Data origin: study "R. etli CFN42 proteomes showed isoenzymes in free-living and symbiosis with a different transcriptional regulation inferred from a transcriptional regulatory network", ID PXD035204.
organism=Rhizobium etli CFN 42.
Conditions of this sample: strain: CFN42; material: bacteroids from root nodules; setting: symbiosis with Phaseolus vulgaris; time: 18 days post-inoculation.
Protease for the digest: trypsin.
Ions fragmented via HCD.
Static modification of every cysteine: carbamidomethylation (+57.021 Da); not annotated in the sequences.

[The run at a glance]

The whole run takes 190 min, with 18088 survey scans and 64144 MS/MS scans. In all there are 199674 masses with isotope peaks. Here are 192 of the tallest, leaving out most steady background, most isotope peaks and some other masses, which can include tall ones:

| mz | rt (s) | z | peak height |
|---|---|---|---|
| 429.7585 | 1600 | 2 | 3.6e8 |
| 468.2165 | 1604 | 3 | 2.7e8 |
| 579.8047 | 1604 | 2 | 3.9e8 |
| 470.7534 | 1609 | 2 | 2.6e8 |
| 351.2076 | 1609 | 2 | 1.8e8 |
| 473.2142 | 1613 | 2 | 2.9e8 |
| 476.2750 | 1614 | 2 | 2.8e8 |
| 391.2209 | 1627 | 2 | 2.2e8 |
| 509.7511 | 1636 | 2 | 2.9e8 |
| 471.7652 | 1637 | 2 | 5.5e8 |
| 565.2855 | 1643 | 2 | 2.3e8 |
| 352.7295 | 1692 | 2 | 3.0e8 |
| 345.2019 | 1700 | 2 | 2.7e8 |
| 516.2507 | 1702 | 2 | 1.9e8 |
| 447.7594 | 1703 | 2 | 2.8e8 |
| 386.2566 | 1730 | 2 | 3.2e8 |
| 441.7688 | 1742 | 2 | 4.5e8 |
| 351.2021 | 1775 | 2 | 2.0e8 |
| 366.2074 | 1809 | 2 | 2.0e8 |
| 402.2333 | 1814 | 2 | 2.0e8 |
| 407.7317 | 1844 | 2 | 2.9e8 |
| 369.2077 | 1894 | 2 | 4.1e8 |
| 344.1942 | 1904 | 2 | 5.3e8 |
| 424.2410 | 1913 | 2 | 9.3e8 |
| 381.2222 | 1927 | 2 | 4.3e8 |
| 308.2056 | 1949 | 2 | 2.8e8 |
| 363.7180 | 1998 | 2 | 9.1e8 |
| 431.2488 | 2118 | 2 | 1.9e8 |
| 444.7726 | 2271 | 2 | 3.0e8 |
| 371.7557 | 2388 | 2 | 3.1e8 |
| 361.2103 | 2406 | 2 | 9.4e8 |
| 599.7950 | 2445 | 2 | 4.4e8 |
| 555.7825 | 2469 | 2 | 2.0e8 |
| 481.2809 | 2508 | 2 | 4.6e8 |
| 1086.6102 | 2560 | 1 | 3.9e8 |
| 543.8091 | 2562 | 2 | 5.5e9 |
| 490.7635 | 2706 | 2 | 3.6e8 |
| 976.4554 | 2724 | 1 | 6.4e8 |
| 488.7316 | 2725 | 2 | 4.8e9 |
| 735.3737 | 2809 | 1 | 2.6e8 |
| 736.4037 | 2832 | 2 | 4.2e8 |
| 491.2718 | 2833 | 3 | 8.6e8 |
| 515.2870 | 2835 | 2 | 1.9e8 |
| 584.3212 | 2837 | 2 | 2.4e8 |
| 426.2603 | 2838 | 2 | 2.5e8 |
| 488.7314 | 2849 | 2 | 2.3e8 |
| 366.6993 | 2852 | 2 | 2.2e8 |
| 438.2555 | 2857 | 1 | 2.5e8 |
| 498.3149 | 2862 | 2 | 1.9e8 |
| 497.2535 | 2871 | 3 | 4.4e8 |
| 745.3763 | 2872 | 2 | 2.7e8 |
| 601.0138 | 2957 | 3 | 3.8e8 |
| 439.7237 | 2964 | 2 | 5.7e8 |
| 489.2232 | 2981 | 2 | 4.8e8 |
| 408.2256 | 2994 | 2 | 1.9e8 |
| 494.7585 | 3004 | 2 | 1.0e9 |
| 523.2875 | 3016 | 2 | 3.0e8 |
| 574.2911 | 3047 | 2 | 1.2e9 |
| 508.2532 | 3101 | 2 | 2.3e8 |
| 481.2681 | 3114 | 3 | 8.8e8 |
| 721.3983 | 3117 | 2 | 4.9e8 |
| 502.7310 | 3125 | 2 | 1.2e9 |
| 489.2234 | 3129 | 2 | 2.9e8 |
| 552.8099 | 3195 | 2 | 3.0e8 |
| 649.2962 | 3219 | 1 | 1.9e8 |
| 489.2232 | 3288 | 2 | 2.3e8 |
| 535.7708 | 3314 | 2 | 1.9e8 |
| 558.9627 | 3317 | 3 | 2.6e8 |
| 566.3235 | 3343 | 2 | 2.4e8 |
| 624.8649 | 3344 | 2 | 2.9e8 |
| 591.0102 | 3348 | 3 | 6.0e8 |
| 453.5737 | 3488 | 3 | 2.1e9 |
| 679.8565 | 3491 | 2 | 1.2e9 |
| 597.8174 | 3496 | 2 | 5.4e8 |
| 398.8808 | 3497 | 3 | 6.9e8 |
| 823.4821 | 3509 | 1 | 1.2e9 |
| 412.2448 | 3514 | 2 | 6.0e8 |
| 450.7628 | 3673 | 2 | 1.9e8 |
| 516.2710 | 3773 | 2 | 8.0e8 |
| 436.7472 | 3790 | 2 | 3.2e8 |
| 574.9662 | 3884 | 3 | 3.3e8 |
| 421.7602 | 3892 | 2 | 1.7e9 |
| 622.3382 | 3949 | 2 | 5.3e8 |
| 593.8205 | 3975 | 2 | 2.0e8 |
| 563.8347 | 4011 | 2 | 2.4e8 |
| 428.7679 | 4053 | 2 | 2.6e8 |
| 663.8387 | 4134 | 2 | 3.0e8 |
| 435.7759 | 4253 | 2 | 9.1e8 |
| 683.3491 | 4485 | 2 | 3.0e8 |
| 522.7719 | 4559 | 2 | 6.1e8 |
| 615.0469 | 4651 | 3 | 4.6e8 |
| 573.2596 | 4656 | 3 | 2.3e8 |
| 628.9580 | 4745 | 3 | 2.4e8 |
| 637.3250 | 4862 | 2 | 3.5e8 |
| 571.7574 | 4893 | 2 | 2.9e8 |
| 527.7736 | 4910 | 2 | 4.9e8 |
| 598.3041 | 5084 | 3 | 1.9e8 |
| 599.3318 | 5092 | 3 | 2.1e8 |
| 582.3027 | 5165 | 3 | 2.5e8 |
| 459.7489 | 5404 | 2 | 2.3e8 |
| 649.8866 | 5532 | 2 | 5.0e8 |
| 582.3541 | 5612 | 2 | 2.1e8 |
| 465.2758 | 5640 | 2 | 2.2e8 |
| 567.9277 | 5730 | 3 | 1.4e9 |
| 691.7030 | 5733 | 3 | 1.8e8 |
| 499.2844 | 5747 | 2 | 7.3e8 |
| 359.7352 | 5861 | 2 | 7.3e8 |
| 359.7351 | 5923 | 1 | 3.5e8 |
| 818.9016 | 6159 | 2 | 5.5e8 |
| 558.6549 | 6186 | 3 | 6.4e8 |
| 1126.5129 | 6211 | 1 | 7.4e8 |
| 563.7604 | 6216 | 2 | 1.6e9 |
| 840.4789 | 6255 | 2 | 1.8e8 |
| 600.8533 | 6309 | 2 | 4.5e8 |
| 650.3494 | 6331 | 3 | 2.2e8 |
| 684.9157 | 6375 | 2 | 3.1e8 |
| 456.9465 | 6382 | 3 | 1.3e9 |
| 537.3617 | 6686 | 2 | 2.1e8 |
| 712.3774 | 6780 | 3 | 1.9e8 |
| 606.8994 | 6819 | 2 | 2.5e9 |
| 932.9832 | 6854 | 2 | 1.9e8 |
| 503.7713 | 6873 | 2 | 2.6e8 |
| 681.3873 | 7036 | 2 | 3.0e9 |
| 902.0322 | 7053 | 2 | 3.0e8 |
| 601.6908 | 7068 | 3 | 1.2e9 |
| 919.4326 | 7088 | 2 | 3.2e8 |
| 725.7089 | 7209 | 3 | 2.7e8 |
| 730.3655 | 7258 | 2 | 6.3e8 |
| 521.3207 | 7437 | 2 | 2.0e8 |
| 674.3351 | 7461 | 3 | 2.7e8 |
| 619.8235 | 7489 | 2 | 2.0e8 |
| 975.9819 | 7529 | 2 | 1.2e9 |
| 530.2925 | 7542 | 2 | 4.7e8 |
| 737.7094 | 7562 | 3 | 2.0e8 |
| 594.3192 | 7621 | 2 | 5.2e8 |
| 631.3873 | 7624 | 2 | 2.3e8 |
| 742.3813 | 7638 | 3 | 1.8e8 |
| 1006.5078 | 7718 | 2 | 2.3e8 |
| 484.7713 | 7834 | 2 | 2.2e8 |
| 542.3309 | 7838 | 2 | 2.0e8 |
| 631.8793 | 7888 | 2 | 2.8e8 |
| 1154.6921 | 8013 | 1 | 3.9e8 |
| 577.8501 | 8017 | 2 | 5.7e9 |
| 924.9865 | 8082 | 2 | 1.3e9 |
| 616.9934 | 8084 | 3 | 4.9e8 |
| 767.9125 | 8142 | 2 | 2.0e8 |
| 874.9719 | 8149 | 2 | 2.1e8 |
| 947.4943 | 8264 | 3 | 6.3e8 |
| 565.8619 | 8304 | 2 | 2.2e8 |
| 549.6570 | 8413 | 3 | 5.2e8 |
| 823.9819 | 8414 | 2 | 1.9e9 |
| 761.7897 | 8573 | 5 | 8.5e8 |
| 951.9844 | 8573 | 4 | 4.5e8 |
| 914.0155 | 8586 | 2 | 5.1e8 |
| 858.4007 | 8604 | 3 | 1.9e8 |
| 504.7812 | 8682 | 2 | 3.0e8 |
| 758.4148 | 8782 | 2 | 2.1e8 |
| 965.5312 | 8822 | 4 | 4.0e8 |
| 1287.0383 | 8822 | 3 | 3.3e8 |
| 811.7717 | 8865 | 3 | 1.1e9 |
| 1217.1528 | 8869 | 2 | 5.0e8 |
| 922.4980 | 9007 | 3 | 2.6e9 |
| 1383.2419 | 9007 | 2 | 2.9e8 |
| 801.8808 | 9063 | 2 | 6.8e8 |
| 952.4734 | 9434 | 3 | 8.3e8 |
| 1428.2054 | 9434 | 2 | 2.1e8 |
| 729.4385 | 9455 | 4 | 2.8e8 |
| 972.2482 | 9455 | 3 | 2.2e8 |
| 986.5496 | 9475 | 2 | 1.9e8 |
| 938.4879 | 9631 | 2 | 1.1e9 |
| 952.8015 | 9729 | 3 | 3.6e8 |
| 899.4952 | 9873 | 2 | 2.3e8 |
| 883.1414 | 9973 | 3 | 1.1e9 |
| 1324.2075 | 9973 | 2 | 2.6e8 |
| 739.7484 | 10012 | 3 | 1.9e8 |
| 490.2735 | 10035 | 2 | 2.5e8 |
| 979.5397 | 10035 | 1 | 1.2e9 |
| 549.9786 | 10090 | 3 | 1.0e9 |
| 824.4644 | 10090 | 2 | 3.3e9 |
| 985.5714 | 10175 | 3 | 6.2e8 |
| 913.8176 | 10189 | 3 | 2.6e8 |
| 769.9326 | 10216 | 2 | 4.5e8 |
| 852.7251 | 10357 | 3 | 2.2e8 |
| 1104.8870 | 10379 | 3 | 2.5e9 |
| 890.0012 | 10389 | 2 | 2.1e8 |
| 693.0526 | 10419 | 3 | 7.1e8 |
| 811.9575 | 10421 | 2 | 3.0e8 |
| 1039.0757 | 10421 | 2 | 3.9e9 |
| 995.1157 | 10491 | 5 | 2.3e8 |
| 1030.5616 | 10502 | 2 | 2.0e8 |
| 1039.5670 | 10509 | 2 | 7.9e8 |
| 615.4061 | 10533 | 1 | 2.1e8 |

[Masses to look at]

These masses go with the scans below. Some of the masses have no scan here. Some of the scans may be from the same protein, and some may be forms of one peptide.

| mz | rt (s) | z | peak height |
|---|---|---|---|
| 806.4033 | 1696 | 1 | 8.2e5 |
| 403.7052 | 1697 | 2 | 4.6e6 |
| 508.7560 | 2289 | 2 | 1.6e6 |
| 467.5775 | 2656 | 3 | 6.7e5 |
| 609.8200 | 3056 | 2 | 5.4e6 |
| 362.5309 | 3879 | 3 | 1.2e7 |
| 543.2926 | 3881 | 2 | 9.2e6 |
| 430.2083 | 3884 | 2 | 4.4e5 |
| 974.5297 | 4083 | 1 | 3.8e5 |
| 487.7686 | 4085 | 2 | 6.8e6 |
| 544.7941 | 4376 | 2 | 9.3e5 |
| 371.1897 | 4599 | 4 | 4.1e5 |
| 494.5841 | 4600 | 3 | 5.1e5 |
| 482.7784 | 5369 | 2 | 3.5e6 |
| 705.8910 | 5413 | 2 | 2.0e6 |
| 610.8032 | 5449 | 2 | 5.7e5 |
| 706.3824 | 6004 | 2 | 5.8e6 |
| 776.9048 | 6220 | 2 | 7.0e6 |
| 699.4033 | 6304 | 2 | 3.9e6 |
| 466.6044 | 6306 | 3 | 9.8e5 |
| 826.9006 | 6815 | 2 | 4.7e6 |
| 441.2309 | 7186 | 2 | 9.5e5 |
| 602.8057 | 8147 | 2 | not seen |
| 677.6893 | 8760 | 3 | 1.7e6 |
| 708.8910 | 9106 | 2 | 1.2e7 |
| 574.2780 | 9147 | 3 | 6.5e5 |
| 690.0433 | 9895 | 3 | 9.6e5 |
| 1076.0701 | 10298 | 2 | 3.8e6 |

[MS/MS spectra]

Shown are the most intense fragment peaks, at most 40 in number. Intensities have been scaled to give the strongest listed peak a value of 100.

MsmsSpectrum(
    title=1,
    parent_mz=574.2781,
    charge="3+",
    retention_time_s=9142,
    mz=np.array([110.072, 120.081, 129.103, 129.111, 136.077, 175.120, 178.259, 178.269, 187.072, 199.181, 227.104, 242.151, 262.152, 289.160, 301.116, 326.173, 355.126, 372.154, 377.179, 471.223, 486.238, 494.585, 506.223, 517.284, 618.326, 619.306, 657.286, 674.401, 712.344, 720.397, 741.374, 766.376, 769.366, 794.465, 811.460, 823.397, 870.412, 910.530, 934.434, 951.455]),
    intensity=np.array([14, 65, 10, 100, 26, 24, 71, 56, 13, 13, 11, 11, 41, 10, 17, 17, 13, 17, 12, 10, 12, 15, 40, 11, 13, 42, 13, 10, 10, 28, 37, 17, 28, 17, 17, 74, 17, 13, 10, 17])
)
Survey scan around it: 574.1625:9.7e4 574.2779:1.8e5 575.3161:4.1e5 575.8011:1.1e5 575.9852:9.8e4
Ranked matches:
* ANDAVGELQGFIEDSR (98%)
Peak assignments:
120.08,immonium F
175.12,y1
187.07,DA internal
242.15,LQ internal
262.15,y2
301.12,b3
355.13,b4-NH3
372.15,b4
377.18,y3
471.22,b5
506.22,y4
619.31,y5
657.29,b7
766.38,y6
823.40,y7
934.43,y8-NH3
951.46,y8

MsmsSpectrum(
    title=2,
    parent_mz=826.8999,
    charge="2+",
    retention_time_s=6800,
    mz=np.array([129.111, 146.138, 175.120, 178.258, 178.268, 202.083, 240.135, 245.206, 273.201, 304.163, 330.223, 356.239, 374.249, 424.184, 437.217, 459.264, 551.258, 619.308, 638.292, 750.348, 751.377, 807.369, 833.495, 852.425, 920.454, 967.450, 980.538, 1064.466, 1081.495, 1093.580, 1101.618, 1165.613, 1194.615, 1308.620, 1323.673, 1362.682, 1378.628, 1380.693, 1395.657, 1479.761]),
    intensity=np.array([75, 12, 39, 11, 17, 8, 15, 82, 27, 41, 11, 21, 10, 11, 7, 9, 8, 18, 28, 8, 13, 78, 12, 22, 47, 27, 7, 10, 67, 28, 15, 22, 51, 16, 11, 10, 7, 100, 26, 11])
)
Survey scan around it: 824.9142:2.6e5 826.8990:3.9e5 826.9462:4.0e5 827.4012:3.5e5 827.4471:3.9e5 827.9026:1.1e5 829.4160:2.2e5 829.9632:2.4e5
Ranked matches:
* GTVSNLNDTISNFDR (99%)
Peak assignments:
175.12,y1
240.14,b3-H2O
437.22,y3
551.26,y4
638.29,y5
751.38,y6
852.43,y7
967.45,y8
1064.47,y9-NH3
1081.50,y9
1308.62,y11
1378.63,y12-NH3
1395.66,y12

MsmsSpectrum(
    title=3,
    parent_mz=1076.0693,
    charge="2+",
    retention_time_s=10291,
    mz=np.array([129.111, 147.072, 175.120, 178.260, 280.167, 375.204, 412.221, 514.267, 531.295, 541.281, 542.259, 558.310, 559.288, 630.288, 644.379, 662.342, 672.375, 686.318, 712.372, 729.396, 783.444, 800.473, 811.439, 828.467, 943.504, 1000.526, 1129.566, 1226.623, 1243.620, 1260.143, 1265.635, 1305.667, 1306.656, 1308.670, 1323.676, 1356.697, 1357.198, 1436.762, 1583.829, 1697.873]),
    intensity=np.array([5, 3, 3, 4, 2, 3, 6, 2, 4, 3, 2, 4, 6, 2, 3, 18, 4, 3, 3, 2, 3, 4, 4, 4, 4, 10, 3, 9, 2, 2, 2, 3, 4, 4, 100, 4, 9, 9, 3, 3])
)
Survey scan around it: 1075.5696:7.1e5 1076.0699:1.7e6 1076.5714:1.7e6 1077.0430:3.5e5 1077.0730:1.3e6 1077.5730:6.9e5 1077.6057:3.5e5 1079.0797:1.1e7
Ranked matches:
* GVPSLNFLPPEGPPEVAFAGR (99%)
Peak assignments:
175.12,y1
375.20,LNF internal
412.22,PSLN internal
559.29,PSLNF internal
662.34,y13(2+)
672.38,PSLNFL internal
800.47,a8
811.44,b8-NH3
828.47,b8
943.50,y9
1000.53,y10
1129.57,y11
1226.62,y12
1306.66,y13-NH3
1323.68,y13
1436.76,y14
1583.83,y15
1697.87,y16

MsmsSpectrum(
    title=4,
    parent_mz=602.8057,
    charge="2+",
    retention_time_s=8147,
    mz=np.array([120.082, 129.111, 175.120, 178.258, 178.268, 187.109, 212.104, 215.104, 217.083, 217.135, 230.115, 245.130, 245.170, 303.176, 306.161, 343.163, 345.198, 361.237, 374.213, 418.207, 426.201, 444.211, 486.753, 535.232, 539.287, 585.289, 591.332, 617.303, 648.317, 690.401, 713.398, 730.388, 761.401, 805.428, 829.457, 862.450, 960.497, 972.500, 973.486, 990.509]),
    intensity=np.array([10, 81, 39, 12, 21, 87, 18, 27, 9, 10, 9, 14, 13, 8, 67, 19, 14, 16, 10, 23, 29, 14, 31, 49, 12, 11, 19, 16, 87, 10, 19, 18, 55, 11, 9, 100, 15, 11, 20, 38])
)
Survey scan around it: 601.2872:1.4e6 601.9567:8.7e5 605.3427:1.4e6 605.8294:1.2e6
Ranked matches:
* DVQTLINDMR (99%)
Peak assignments:
175.12,y1
187.11,a2
212.10,QT-H2O internal
215.10,b2
230.12,QT internal
306.16,y2
343.16,b3
426.20,b4-H2O
444.21,b4
486.75,y8-H2O(2+)
535.23,y4
539.29,b5-H2O
648.32,y5
761.40,y6
862.45,y7
972.50,y8-H2O
973.49,y8-NH3
990.51,y8

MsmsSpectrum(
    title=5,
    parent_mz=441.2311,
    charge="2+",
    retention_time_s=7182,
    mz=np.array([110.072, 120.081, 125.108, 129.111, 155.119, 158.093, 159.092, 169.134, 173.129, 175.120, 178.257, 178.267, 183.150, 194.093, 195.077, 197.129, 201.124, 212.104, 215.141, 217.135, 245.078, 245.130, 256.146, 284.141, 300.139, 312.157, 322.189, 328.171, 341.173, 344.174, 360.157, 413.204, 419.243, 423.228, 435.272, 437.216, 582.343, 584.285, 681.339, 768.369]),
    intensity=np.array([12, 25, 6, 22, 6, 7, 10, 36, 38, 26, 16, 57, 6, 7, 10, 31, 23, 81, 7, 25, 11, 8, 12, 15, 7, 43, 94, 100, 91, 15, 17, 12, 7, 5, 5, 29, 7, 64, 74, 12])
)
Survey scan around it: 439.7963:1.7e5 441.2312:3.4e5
Ranked matches:
* LSPFDFR (99%)
Peak assignments:
120.08,immonium F
158.09,y1-NH3
173.13,a2
175.12,y1
201.12,b2
217.14,PF-CO internal
245.13,PF internal
322.19,y2
341.17,y5(2+)
360.16,PFD internal
437.22,y3
584.29,y4
681.34,y5
768.37,y6

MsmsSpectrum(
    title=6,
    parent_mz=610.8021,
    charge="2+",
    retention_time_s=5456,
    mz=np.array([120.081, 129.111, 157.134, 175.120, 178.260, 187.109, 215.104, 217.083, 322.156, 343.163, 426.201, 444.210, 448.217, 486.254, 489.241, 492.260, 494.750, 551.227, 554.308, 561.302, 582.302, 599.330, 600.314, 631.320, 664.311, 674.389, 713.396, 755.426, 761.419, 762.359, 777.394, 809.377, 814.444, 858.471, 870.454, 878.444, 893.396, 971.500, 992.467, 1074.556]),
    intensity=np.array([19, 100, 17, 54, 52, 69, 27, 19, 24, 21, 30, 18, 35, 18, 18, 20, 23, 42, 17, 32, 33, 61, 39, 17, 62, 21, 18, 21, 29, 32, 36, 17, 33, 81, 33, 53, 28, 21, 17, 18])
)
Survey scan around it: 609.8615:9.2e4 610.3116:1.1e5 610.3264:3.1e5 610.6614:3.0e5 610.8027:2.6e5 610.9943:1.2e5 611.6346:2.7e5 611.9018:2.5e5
Relative to scan 4, the neutral mass is about 15.99 Da heavier. The peaks in common include that scan's b2, b3, b4 and y1. Moved by the same mass: that scan's y2 to 322.16, y4 to 551.23, y5 to 664.31, y6 to 777.39, y7 to 878.44.
Ranked matches:
* DVQTLINDM(ox)R (99%)
Peak assignments:
175.12,y1
187.11,a2
215.10,b2
322.16,y2
343.16,b3
426.20,b4-H2O
444.21,b4
494.75,y8-H2O(2+)
551.23,y4
600.31,y5-CH4SO
664.31,y5
713.40,y6-CH4SO
777.39,y6
814.44,y7-CH4SO
878.44,y7

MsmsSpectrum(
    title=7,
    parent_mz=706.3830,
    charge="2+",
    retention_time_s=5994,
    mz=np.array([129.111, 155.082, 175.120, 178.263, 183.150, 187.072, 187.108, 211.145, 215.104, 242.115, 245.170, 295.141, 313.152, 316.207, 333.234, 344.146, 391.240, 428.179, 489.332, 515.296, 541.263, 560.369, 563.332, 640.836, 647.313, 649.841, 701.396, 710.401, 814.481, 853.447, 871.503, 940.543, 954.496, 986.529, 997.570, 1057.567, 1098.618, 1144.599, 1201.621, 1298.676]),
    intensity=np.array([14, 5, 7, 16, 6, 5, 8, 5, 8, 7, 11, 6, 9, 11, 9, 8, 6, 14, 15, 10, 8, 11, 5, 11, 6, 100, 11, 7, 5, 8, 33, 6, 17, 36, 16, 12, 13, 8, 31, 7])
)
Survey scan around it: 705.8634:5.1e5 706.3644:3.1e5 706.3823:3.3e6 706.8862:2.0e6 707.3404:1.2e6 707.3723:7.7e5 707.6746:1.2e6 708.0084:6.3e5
Ranked matches:
* IPGSAN(deam)GLSVGSPVR (99%)
Peak assignments:
155.08,PG internal
175.12,y1
183.15,a2
187.07,AN(deam) internal
187.11,SV internal
211.15,b2
242.12,PGS internal
313.15,PGSA internal
428.18,PGSAN(deam) internal
515.30,y5
541.26,b6
640.84,y14-H2O(2+)
649.84,y14(2+)
701.40,y7
814.48,y8
871.50,y9
954.50,b11
986.53,y10
1057.57,y11
1144.60,y12
1201.62,y13
1298.68,y14

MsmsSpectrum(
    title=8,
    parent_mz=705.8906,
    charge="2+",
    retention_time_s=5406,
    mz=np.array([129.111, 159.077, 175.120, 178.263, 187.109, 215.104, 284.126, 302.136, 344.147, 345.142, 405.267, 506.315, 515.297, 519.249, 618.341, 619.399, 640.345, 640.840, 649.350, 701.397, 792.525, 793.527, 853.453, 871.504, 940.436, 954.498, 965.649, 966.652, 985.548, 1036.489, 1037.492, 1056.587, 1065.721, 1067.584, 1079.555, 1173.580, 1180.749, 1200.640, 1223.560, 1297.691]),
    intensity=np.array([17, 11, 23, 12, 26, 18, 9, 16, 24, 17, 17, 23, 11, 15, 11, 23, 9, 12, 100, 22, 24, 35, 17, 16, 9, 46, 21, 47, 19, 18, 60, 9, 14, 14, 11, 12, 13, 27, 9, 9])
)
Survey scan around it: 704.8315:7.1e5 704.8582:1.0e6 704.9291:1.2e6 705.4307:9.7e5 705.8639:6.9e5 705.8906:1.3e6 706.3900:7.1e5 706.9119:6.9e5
Compared with scan 7, this peptide measures about 0.98 Da lighter. The peaks in common include that scan's y1, y5, y7 and y9. Moved by the same mass, divided by the ion's charge: that scan's y10 to 985.55, y11 to 1056.59, y13 to 1200.64, y14 to 1297.69, y14(2+) to 649.35.
Ranked matches:
* IPGSANGLSVGSPVR (99%)
Peak assignments:
175.12,y1
515.30,y5
640.35,y14-H2O(2+)
640.84,y14-NH3(2+)
649.35,y14(2+)
701.40,y7
871.50,y9
985.55,y10
1056.59,y11
1200.64,y13
1297.69,y14

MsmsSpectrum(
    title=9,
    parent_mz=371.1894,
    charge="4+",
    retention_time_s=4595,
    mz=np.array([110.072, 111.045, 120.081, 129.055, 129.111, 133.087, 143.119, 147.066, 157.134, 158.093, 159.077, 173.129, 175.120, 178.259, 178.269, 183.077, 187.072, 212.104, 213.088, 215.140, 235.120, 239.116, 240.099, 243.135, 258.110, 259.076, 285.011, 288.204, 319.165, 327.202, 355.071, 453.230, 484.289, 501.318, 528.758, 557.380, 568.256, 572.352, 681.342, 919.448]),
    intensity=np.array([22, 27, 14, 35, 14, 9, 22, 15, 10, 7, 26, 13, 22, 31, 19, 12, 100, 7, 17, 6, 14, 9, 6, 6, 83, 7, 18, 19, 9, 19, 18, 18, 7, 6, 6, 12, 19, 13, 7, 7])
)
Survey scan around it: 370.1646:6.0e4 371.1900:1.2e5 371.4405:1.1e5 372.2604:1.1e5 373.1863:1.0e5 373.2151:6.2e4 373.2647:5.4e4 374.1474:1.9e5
Ranked matches:
* QSLPHTHIDFMR (99%)
Peak assignments:
110.07,immonium H
120.08,immonium F
158.09,y1-NH3
175.12,y1
453.23,y3
528.76,y8(2+)
568.26,y4
681.34,y5
919.45,y7

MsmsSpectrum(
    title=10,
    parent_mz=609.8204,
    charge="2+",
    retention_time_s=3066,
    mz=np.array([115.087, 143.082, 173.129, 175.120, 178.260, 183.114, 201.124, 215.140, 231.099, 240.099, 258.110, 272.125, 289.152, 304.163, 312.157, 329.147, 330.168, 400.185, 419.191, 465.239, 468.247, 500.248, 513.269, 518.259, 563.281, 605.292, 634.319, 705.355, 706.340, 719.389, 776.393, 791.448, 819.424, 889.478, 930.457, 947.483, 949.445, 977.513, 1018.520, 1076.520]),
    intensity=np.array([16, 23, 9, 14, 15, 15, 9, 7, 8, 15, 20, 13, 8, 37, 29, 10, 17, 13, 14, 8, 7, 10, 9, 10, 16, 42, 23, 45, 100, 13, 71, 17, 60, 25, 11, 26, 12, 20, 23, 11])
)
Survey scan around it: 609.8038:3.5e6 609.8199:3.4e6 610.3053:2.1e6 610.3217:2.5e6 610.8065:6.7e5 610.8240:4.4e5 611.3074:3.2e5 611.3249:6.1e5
Ranked matches:
* VTEIAAASETAR (99%)
Peak assignments:
173.13,a2
175.12,y1
183.11,b2-H2O
201.12,b2
312.16,b3-H2O
330.17,b3
563.28,y5
634.32,y6
705.36,y7
776.39,y8
889.48,y9
1018.52,y10
Another precursor seems to contribute: AAEQLTSVDER [z=2] - b2 143.08, b3 272.13, y2 304.16, b4 400.19, y3 419.19, b5 513.27, y4 518.26, y5 605.29, y6 706.34, y7 819.42, y8 947.48, y9 1076.52

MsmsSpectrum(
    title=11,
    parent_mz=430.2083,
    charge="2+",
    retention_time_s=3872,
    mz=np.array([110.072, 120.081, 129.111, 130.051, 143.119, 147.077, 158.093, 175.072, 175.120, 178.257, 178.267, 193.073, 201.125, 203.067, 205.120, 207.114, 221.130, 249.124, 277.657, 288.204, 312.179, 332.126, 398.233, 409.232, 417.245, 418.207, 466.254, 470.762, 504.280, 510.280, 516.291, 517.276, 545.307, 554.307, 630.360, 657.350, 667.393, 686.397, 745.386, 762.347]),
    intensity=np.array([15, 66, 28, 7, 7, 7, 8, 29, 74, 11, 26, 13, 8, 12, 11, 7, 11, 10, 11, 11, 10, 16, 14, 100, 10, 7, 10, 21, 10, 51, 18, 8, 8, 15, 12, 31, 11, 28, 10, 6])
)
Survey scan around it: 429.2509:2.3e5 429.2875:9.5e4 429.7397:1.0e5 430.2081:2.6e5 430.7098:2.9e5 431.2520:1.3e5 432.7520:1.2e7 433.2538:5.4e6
Ranked matches:
* DSFTPHR (99%)
Peak assignments:
110.07,immonium H
120.08,immonium F
158.09,y1-NH3
175.07,a2
175.12,y1
203.07,b2
221.13,FT-CO internal
249.12,FT internal
312.18,y2
332.13,b3-H2O
409.23,y3
510.28,y4
657.35,y5

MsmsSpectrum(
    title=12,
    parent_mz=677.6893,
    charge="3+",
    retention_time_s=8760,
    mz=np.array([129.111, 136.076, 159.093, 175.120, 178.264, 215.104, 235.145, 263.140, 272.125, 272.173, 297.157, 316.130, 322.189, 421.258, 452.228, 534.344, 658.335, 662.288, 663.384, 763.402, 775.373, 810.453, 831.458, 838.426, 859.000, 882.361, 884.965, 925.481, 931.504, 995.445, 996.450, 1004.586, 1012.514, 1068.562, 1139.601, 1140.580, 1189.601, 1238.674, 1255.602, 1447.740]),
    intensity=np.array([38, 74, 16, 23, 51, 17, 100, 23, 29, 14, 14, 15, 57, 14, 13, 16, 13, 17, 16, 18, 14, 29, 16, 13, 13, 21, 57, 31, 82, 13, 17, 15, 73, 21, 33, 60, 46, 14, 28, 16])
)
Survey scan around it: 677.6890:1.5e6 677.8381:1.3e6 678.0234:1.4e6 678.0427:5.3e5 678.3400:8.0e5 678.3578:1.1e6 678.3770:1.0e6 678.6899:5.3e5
Ranked matches:
* YVSGVTWVAHPGNIIDFR (99%)
Peak assignments:
136.08,immonium Y
159.09,immonium W
175.12,y1
235.15,a2
263.14,b2
322.19,y2
663.38,y5
763.40,y13(2+)
884.97,y16(2+)
931.50,y8
1068.56,y9
1139.60,y10
1238.67,y11

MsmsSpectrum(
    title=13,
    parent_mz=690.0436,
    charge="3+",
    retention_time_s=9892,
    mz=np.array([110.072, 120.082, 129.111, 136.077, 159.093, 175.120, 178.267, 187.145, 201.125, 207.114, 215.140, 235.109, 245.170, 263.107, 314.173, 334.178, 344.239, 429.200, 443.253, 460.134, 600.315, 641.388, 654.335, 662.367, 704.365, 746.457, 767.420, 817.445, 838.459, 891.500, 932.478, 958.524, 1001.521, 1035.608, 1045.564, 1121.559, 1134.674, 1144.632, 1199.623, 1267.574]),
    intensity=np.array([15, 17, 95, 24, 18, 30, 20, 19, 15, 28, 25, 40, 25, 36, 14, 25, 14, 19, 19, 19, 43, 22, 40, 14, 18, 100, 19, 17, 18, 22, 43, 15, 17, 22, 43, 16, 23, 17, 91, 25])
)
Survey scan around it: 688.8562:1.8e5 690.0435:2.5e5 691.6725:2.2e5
Ranked matches:
* LTLDIAEIPTYAIGDIHGR (90%)
Peak assignments:
110.07,immonium H
136.08,immonium Y
175.12,y1
187.15,a2
215.14,b2
314.17,IAE internal
429.20,DIAE internal
443.25,b4
600.32,y11(2+)
654.34,y6
767.42,y7
838.46,y8
1001.52,y9
1199.62,y11

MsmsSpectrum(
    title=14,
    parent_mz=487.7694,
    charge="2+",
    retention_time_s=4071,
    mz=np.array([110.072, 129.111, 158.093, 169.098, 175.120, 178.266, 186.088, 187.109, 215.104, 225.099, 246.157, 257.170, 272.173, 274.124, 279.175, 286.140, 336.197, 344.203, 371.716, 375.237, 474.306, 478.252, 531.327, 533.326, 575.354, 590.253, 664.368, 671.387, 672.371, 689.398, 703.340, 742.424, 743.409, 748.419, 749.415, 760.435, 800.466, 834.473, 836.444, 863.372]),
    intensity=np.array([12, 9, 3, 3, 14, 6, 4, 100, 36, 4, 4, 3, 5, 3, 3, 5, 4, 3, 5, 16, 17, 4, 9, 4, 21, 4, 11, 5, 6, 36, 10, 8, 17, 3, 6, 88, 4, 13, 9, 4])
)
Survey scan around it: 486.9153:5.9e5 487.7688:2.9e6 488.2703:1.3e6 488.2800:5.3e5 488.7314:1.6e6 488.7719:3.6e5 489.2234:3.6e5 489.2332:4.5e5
Ranked matches:
* DVANTVSLR (99%)
Peak assignments:
158.09,y1-NH3
175.12,y1
186.09,AN internal
187.11,a2
215.10,b2
279.18,y5-H2O(2+)
286.14,b3
336.20,y6-H2O(2+)
371.72,y7-H2O(2+)
375.24,y3
474.31,y4
575.35,y5
671.39,y6-H2O
672.37,y6-NH3
689.40,y6
742.42,y7-H2O
743.41,y7-NH3
760.44,y7

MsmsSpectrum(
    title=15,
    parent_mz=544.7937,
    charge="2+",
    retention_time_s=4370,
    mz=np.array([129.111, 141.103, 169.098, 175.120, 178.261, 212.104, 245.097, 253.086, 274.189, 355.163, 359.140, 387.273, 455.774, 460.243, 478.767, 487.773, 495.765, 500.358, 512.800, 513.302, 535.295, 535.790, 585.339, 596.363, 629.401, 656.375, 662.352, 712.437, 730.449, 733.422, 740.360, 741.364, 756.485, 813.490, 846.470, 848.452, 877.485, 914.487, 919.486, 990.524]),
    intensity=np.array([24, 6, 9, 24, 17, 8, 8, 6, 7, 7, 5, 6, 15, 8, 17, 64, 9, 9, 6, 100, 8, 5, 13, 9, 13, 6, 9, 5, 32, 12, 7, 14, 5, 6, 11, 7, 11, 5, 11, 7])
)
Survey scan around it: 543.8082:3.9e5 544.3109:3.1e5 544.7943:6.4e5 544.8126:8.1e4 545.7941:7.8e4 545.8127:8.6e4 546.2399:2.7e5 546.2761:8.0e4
Ranked matches:
* GGPM(ox)TELIVR (99%)
Peak assignments:
175.12,y1
212.10,b3
274.19,y2
359.14,b4
387.27,y3
455.77,y8-CH4SO(2+)
478.77,y8-H2O(2+)
487.77,y8(2+)
500.36,y4
535.79,prec-H2O(2+)
629.40,y5
712.44,y6-H2O
730.45,y6
813.49,y7-CH4SO
877.49,y7

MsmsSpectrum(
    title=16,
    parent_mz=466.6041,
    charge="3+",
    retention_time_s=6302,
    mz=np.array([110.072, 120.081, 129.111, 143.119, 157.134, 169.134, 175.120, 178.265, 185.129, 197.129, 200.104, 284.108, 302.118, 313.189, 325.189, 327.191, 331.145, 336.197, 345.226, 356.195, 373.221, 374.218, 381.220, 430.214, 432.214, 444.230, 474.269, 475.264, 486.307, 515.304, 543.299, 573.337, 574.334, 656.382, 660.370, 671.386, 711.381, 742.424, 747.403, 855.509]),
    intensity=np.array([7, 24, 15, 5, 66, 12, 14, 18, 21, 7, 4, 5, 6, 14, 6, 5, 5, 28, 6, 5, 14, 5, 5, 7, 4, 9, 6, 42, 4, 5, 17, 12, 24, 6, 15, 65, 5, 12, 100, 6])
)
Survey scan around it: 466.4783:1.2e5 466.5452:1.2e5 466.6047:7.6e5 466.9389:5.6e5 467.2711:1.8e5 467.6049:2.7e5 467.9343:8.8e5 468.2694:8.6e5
Ranked matches:
* IAQMVIAPVTQAR (99%)
Peak assignments:
157.13,a2
169.13,PV-CO internal
175.12,y1
185.13,b2
197.13,PV internal
200.10,AQ internal
313.19,b3
327.19,y6-H2O(2+)
331.15,AQM internal
336.20,y6(2+)
374.22,y3
430.21,AQMV internal
444.23,b4
475.26,y4
515.30,a5
543.30,b5
574.33,y5
656.38,b6
671.39,y6
742.42,y7
855.51,y8

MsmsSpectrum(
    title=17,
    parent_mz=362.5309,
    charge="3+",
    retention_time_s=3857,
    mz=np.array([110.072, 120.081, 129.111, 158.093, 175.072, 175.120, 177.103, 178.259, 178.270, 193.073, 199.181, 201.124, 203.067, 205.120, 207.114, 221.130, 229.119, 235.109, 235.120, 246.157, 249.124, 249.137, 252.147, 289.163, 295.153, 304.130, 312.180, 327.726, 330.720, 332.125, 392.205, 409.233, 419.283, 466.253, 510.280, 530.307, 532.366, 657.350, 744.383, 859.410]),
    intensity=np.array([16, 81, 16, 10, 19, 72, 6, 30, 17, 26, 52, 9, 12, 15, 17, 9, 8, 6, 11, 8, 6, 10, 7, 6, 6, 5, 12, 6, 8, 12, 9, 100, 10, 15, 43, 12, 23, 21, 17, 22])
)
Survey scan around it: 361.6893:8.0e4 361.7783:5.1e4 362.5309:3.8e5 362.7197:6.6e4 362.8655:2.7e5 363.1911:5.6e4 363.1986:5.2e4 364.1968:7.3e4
Compared with scan 11, the neutral mass is about 226.17 Da heavier. The peaks in common include scan 11's y1, y2, y3, y4 and y5.
Ranked matches:
* LIDSFTPHR (99%)
Peak assignments:
110.07,immonium H
120.08,immonium F
158.09,y1-NH3
175.07,DS-CO internal
175.12,y1
199.18,a2
201.12,ID-CO internal
203.07,DS internal
205.12,y3(2+)
207.11,SF-CO internal
221.13,FT-CO internal
229.12,ID internal
235.11,SF internal
235.12,PH internal
249.12,FT internal
295.15,y2-NH3
312.18,y2
392.21,y3-NH3
409.23,y3
510.28,y4
657.35,y5
744.38,y6
859.41,y7

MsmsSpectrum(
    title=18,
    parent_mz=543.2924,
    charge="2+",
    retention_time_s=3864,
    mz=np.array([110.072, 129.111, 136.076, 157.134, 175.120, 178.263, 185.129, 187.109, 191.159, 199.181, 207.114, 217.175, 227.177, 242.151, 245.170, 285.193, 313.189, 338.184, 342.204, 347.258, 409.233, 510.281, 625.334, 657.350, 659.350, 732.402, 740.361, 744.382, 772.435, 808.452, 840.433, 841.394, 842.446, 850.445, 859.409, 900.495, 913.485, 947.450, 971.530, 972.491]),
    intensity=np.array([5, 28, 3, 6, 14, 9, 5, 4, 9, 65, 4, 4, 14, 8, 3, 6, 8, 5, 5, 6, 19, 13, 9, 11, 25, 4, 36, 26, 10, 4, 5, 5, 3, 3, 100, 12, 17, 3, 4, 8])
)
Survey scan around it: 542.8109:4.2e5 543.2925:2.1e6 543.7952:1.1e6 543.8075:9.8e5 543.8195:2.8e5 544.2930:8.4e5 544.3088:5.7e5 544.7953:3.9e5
The same neutral mass as scan 17, at another charge and at about the same time. Shared peaks include that scan's y1, y3, y4, y5, y6 and y7.
Ranked matches:
* LIDSFTPHR (99%)
Peak assignments:
110.07,immonium H
175.12,y1
199.18,a2
227.18,b2
342.20,b3
409.23,y3
510.28,y4
657.35,y5
659.35,b6-H2O
744.38,y6
841.39,y7-H2O
859.41,y7
972.49,y8

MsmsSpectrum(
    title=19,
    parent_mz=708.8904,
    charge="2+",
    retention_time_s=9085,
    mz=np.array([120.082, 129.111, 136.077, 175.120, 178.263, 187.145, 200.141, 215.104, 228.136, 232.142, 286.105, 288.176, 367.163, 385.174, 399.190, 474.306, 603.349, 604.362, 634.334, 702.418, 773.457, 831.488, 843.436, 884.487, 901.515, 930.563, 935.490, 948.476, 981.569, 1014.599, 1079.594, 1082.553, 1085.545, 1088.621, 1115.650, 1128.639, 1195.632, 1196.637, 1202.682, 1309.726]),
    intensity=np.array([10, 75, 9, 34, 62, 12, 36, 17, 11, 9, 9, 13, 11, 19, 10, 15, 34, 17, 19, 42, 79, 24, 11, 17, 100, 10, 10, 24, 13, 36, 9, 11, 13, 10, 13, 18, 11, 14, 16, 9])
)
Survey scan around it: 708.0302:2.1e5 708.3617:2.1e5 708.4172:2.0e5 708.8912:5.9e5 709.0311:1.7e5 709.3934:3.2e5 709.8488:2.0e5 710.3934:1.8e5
Ranked matches:
* VDSTLQAVESLVR (99%)
Peak assignments:
175.12,y1
215.10,b2
385.17,b4-H2O
474.31,y4
603.35,y5
702.42,y6
773.46,y7
884.49,y8-NH3
901.52,y8
1014.60,y9
1115.65,y10
1202.68,y11

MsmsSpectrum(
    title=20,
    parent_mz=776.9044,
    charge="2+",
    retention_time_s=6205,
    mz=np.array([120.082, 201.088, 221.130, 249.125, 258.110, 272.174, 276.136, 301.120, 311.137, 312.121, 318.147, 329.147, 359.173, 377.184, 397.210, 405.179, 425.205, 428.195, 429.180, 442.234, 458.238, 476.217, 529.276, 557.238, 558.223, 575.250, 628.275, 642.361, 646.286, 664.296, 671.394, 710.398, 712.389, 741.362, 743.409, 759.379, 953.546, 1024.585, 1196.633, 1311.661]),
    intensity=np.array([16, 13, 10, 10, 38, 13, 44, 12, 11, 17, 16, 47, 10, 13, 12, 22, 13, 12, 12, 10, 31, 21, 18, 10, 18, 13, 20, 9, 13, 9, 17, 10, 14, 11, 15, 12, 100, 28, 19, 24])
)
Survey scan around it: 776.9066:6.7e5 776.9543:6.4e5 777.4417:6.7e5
Ranked matches:
* AAVDGDAPLTLAPGER (99%)
Peak assignments:
397.21,DAPL internal
458.24,y4
529.28,y5
642.36,y6
743.41,y7
953.55,y9
1024.59,y10
1196.63,y12
1311.66,y13

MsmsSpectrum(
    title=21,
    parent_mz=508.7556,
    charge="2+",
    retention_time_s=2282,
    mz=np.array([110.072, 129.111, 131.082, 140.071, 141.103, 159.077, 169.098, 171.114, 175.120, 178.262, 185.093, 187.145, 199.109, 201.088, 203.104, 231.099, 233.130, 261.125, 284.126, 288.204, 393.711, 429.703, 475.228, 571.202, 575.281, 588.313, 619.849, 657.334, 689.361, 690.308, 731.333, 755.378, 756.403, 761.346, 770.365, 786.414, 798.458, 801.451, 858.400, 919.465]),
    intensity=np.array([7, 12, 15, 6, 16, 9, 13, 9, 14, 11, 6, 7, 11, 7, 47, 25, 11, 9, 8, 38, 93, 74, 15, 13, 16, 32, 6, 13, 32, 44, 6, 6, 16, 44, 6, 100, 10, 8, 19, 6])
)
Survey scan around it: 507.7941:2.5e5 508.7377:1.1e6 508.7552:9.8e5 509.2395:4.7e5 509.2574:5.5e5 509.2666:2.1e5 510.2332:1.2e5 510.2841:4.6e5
Ranked matches:
* TEPTLNEGR (99%)
Peak assignments:
171.11,PT-CO internal
175.12,y1
199.11,PT internal
203.10,a2
231.10,b2
393.71,y7(2+)
475.23,y4
588.31,y5
689.36,y6
786.41,y7

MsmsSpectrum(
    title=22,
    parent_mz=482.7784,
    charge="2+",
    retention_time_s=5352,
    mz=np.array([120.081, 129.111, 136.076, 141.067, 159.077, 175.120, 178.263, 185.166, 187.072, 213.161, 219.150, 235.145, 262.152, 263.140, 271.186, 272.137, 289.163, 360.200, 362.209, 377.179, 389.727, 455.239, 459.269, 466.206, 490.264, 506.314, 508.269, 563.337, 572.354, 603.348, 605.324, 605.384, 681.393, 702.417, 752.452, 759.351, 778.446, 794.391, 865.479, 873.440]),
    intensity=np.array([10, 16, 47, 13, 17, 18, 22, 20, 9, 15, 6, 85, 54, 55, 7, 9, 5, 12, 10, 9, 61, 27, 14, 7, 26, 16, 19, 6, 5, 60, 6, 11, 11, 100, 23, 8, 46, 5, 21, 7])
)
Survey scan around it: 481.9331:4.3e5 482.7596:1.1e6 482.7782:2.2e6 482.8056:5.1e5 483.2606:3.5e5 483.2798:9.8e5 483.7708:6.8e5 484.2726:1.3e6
Ranked matches:
* VYVLIDSR (99%)
Peak assignments:
136.08,immonium Y
175.12,y1
185.17,VL-CO internal
213.16,VL internal
235.15,a2
262.15,y2
263.14,b2
362.21,b3
377.18,y3
490.26,y4
603.35,y5
702.42,y6
865.48,y7

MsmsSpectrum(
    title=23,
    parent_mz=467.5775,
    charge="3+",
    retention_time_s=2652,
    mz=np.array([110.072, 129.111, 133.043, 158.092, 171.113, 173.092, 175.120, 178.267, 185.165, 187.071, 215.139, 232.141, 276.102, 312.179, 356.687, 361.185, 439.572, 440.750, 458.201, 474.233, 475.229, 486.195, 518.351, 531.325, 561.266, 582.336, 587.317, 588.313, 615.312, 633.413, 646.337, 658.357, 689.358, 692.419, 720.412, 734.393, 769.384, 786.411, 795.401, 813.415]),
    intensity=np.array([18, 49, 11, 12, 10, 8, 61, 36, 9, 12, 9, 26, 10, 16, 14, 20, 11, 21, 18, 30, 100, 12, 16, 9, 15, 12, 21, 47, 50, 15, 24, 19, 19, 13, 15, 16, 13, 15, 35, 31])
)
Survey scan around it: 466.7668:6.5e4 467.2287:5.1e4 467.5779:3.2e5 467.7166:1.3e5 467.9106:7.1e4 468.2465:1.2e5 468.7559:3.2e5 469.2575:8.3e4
Relative to scan 21, the neutral mass is about 384.21 Da heavier. Recurring here: scan 21's y1, y4, y5, y6 and y7. Moved by the same mass: that scan's b2 to 615.31 (b5 here).
Ranked matches:
* LDRTEPTLNEGR (99%)
Peak assignments:
158.09,y1-NH3
175.12,y1
187.07,EG internal
215.14,TL internal
232.14,y2
356.69,b6(2+)
361.19,y3
458.20,y4-NH3
475.23,y4
587.32,a5
588.31,y5
615.31,b5
689.36,y6
769.38,y7-NH3
786.41,y7
795.40,b7-H2O
813.42,b7

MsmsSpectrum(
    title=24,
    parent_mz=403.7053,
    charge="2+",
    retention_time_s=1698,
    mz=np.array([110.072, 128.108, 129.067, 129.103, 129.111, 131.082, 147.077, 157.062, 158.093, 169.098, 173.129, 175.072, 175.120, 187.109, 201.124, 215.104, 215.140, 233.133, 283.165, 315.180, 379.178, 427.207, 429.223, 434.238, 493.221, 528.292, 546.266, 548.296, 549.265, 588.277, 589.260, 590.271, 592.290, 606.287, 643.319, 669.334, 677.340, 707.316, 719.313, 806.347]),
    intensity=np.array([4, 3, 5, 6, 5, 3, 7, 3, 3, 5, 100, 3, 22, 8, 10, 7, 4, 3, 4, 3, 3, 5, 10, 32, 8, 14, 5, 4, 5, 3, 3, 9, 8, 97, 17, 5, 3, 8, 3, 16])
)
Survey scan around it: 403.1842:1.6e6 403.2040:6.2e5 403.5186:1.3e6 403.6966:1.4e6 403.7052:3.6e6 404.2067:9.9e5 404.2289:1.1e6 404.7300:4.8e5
Ranked matches:
* SIGDGTTR (99%)
Peak assignments:
158.09,y1-NH3
173.13,a2
175.12,y1
201.12,b2
434.24,y4
549.27,y5
588.28,y6-H2O
589.26,y6-NH3
606.29,y6
Another precursor seems to contribute: VDVNGM(ox)R [z=2] - b2 215.10, y3 379.18, y4 493.22, y5 592.29, y6 707.32

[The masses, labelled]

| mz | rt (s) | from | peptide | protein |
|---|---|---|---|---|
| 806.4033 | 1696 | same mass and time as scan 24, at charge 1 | SIGDGTTR | bla |
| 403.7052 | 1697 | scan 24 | SIGDGTTR | bla |
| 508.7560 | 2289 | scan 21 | TEPTLNEGR | bla |
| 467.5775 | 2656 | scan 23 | LDRTEPTLNEGR | bla |
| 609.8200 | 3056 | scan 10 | VTEIAAASETAR | dut |
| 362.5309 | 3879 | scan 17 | LIDSFTPHR | Cupin 2 domain-containing protein (A0AAN1BKG5) |
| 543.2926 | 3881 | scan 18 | LIDSFTPHR | Cupin 2 domain-containing protein (A0AAN1BKG5) |
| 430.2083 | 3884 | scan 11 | DSFTPHR | Cupin 2 domain-containing protein (A0AAN1BKG5) |
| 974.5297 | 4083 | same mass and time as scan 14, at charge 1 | DVANTVSLR | ABC transporter protein (Q2K7Q9) |
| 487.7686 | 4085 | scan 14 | DVANTVSLR | ABC transporter protein (Q2K7Q9) |
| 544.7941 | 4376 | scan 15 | GGPM(ox)TELIVR | ABC transporter protein (Q2K7Q9) |
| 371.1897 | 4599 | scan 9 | QSLPHTHIDFMR | Probable serine/threonine specific protein phosphatase protein (Q2K4W1) |
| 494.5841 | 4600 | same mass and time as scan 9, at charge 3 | QSLPHTHIDFMR | Probable serine/threonine specific protein phosphatase protein (Q2K4W1) |
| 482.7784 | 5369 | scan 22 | VYVLIDSR | engB |
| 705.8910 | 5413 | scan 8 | IPGSANGLSVGSPVR | ABC transporter protein (Q2K7Q9) |
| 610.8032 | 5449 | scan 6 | DVQTLINDM(ox)R | ABC transporter protein (Q2K7Q9) |
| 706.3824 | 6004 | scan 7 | IPGSAN(deam)GLSVGSPVR | ABC transporter protein (Q2K7Q9) |
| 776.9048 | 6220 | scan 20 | AAVDGDAPLTLAPGER | dut |
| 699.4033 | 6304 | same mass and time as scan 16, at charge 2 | IAQMVIAPVTQAR | dut |
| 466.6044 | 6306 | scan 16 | IAQMVIAPVTQAR | dut |
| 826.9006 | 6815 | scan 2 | GTVSNLNDTISNFDR | ABC transporter protein (Q2K7Q9) |
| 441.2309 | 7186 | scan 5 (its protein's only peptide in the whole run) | LSPFDFR | HTH-type transcriptional regulator TtuA (Q2K2Z0) (rests on one peptide) |
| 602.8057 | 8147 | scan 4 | DVQTLINDMR | ABC transporter protein (Q2K7Q9) |
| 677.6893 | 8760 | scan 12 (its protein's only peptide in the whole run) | YVSGVTWVAHPGNIIDFR | Hypothetical conserved protein (Q2K358) (rests on one peptide) |
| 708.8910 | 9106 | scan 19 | VDSTLQAVESLVR | ABC transporter protein (Q2K7Q9) |
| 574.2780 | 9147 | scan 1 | ANDAVGELQGFIEDSR | ABC transporter protein (Q2K7Q9) |
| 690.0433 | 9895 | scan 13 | LTLDIAEIPTYAIGDIHGR | Probable serine/threonine specific protein phosphatase protein (Q2K4W1) |
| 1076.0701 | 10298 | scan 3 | GVPSLNFLPPEGPPEVAFAGR | engB |

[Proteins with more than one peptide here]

- Scans 1, 2, 4, 6, 7, 8, 14, 15 and 19: 7 peptides of ABC transporter protein (RHE_CH02347, Q2K7Q9). These scans cover residues 34-58, 157-172, 217-229, 320-328 and 411-435 of its 456 residues.
- Scans 3 and 22: 2 peptides of Probable GTP-binding protein EngB (engB, Q2KD28). These scans cover residues 18-38 and 125-132 of its 217 residues.
- Scans 9 and 13: 2 peptides of Probable serine/threonine specific protein phosphatase protein (RHE_CH03362, Q2K4W1). These scans cover residues 9-27 and 140-151 of its 245 residues.
- Scans 10, 16 and 20: 3 peptides of Deoxyuridine 5'-triphosphate nucleotidohydrolase (dut, Q2KDD4). These scans cover residues 39-54 and 122-146 of its 156 residues.
- Scans 11, 17 and 18: 2 peptides of Cupin 2 domain-containing protein (NXC12_PC00282, A0AAN1BKG5). These scans cover residues 99-107 of its 112 residues.
- Scans 21, 23 and 24: 3 peptides of Beta-lactamase (bla, Q2KAW1). These scans cover residues 162-181 of its 296 residues.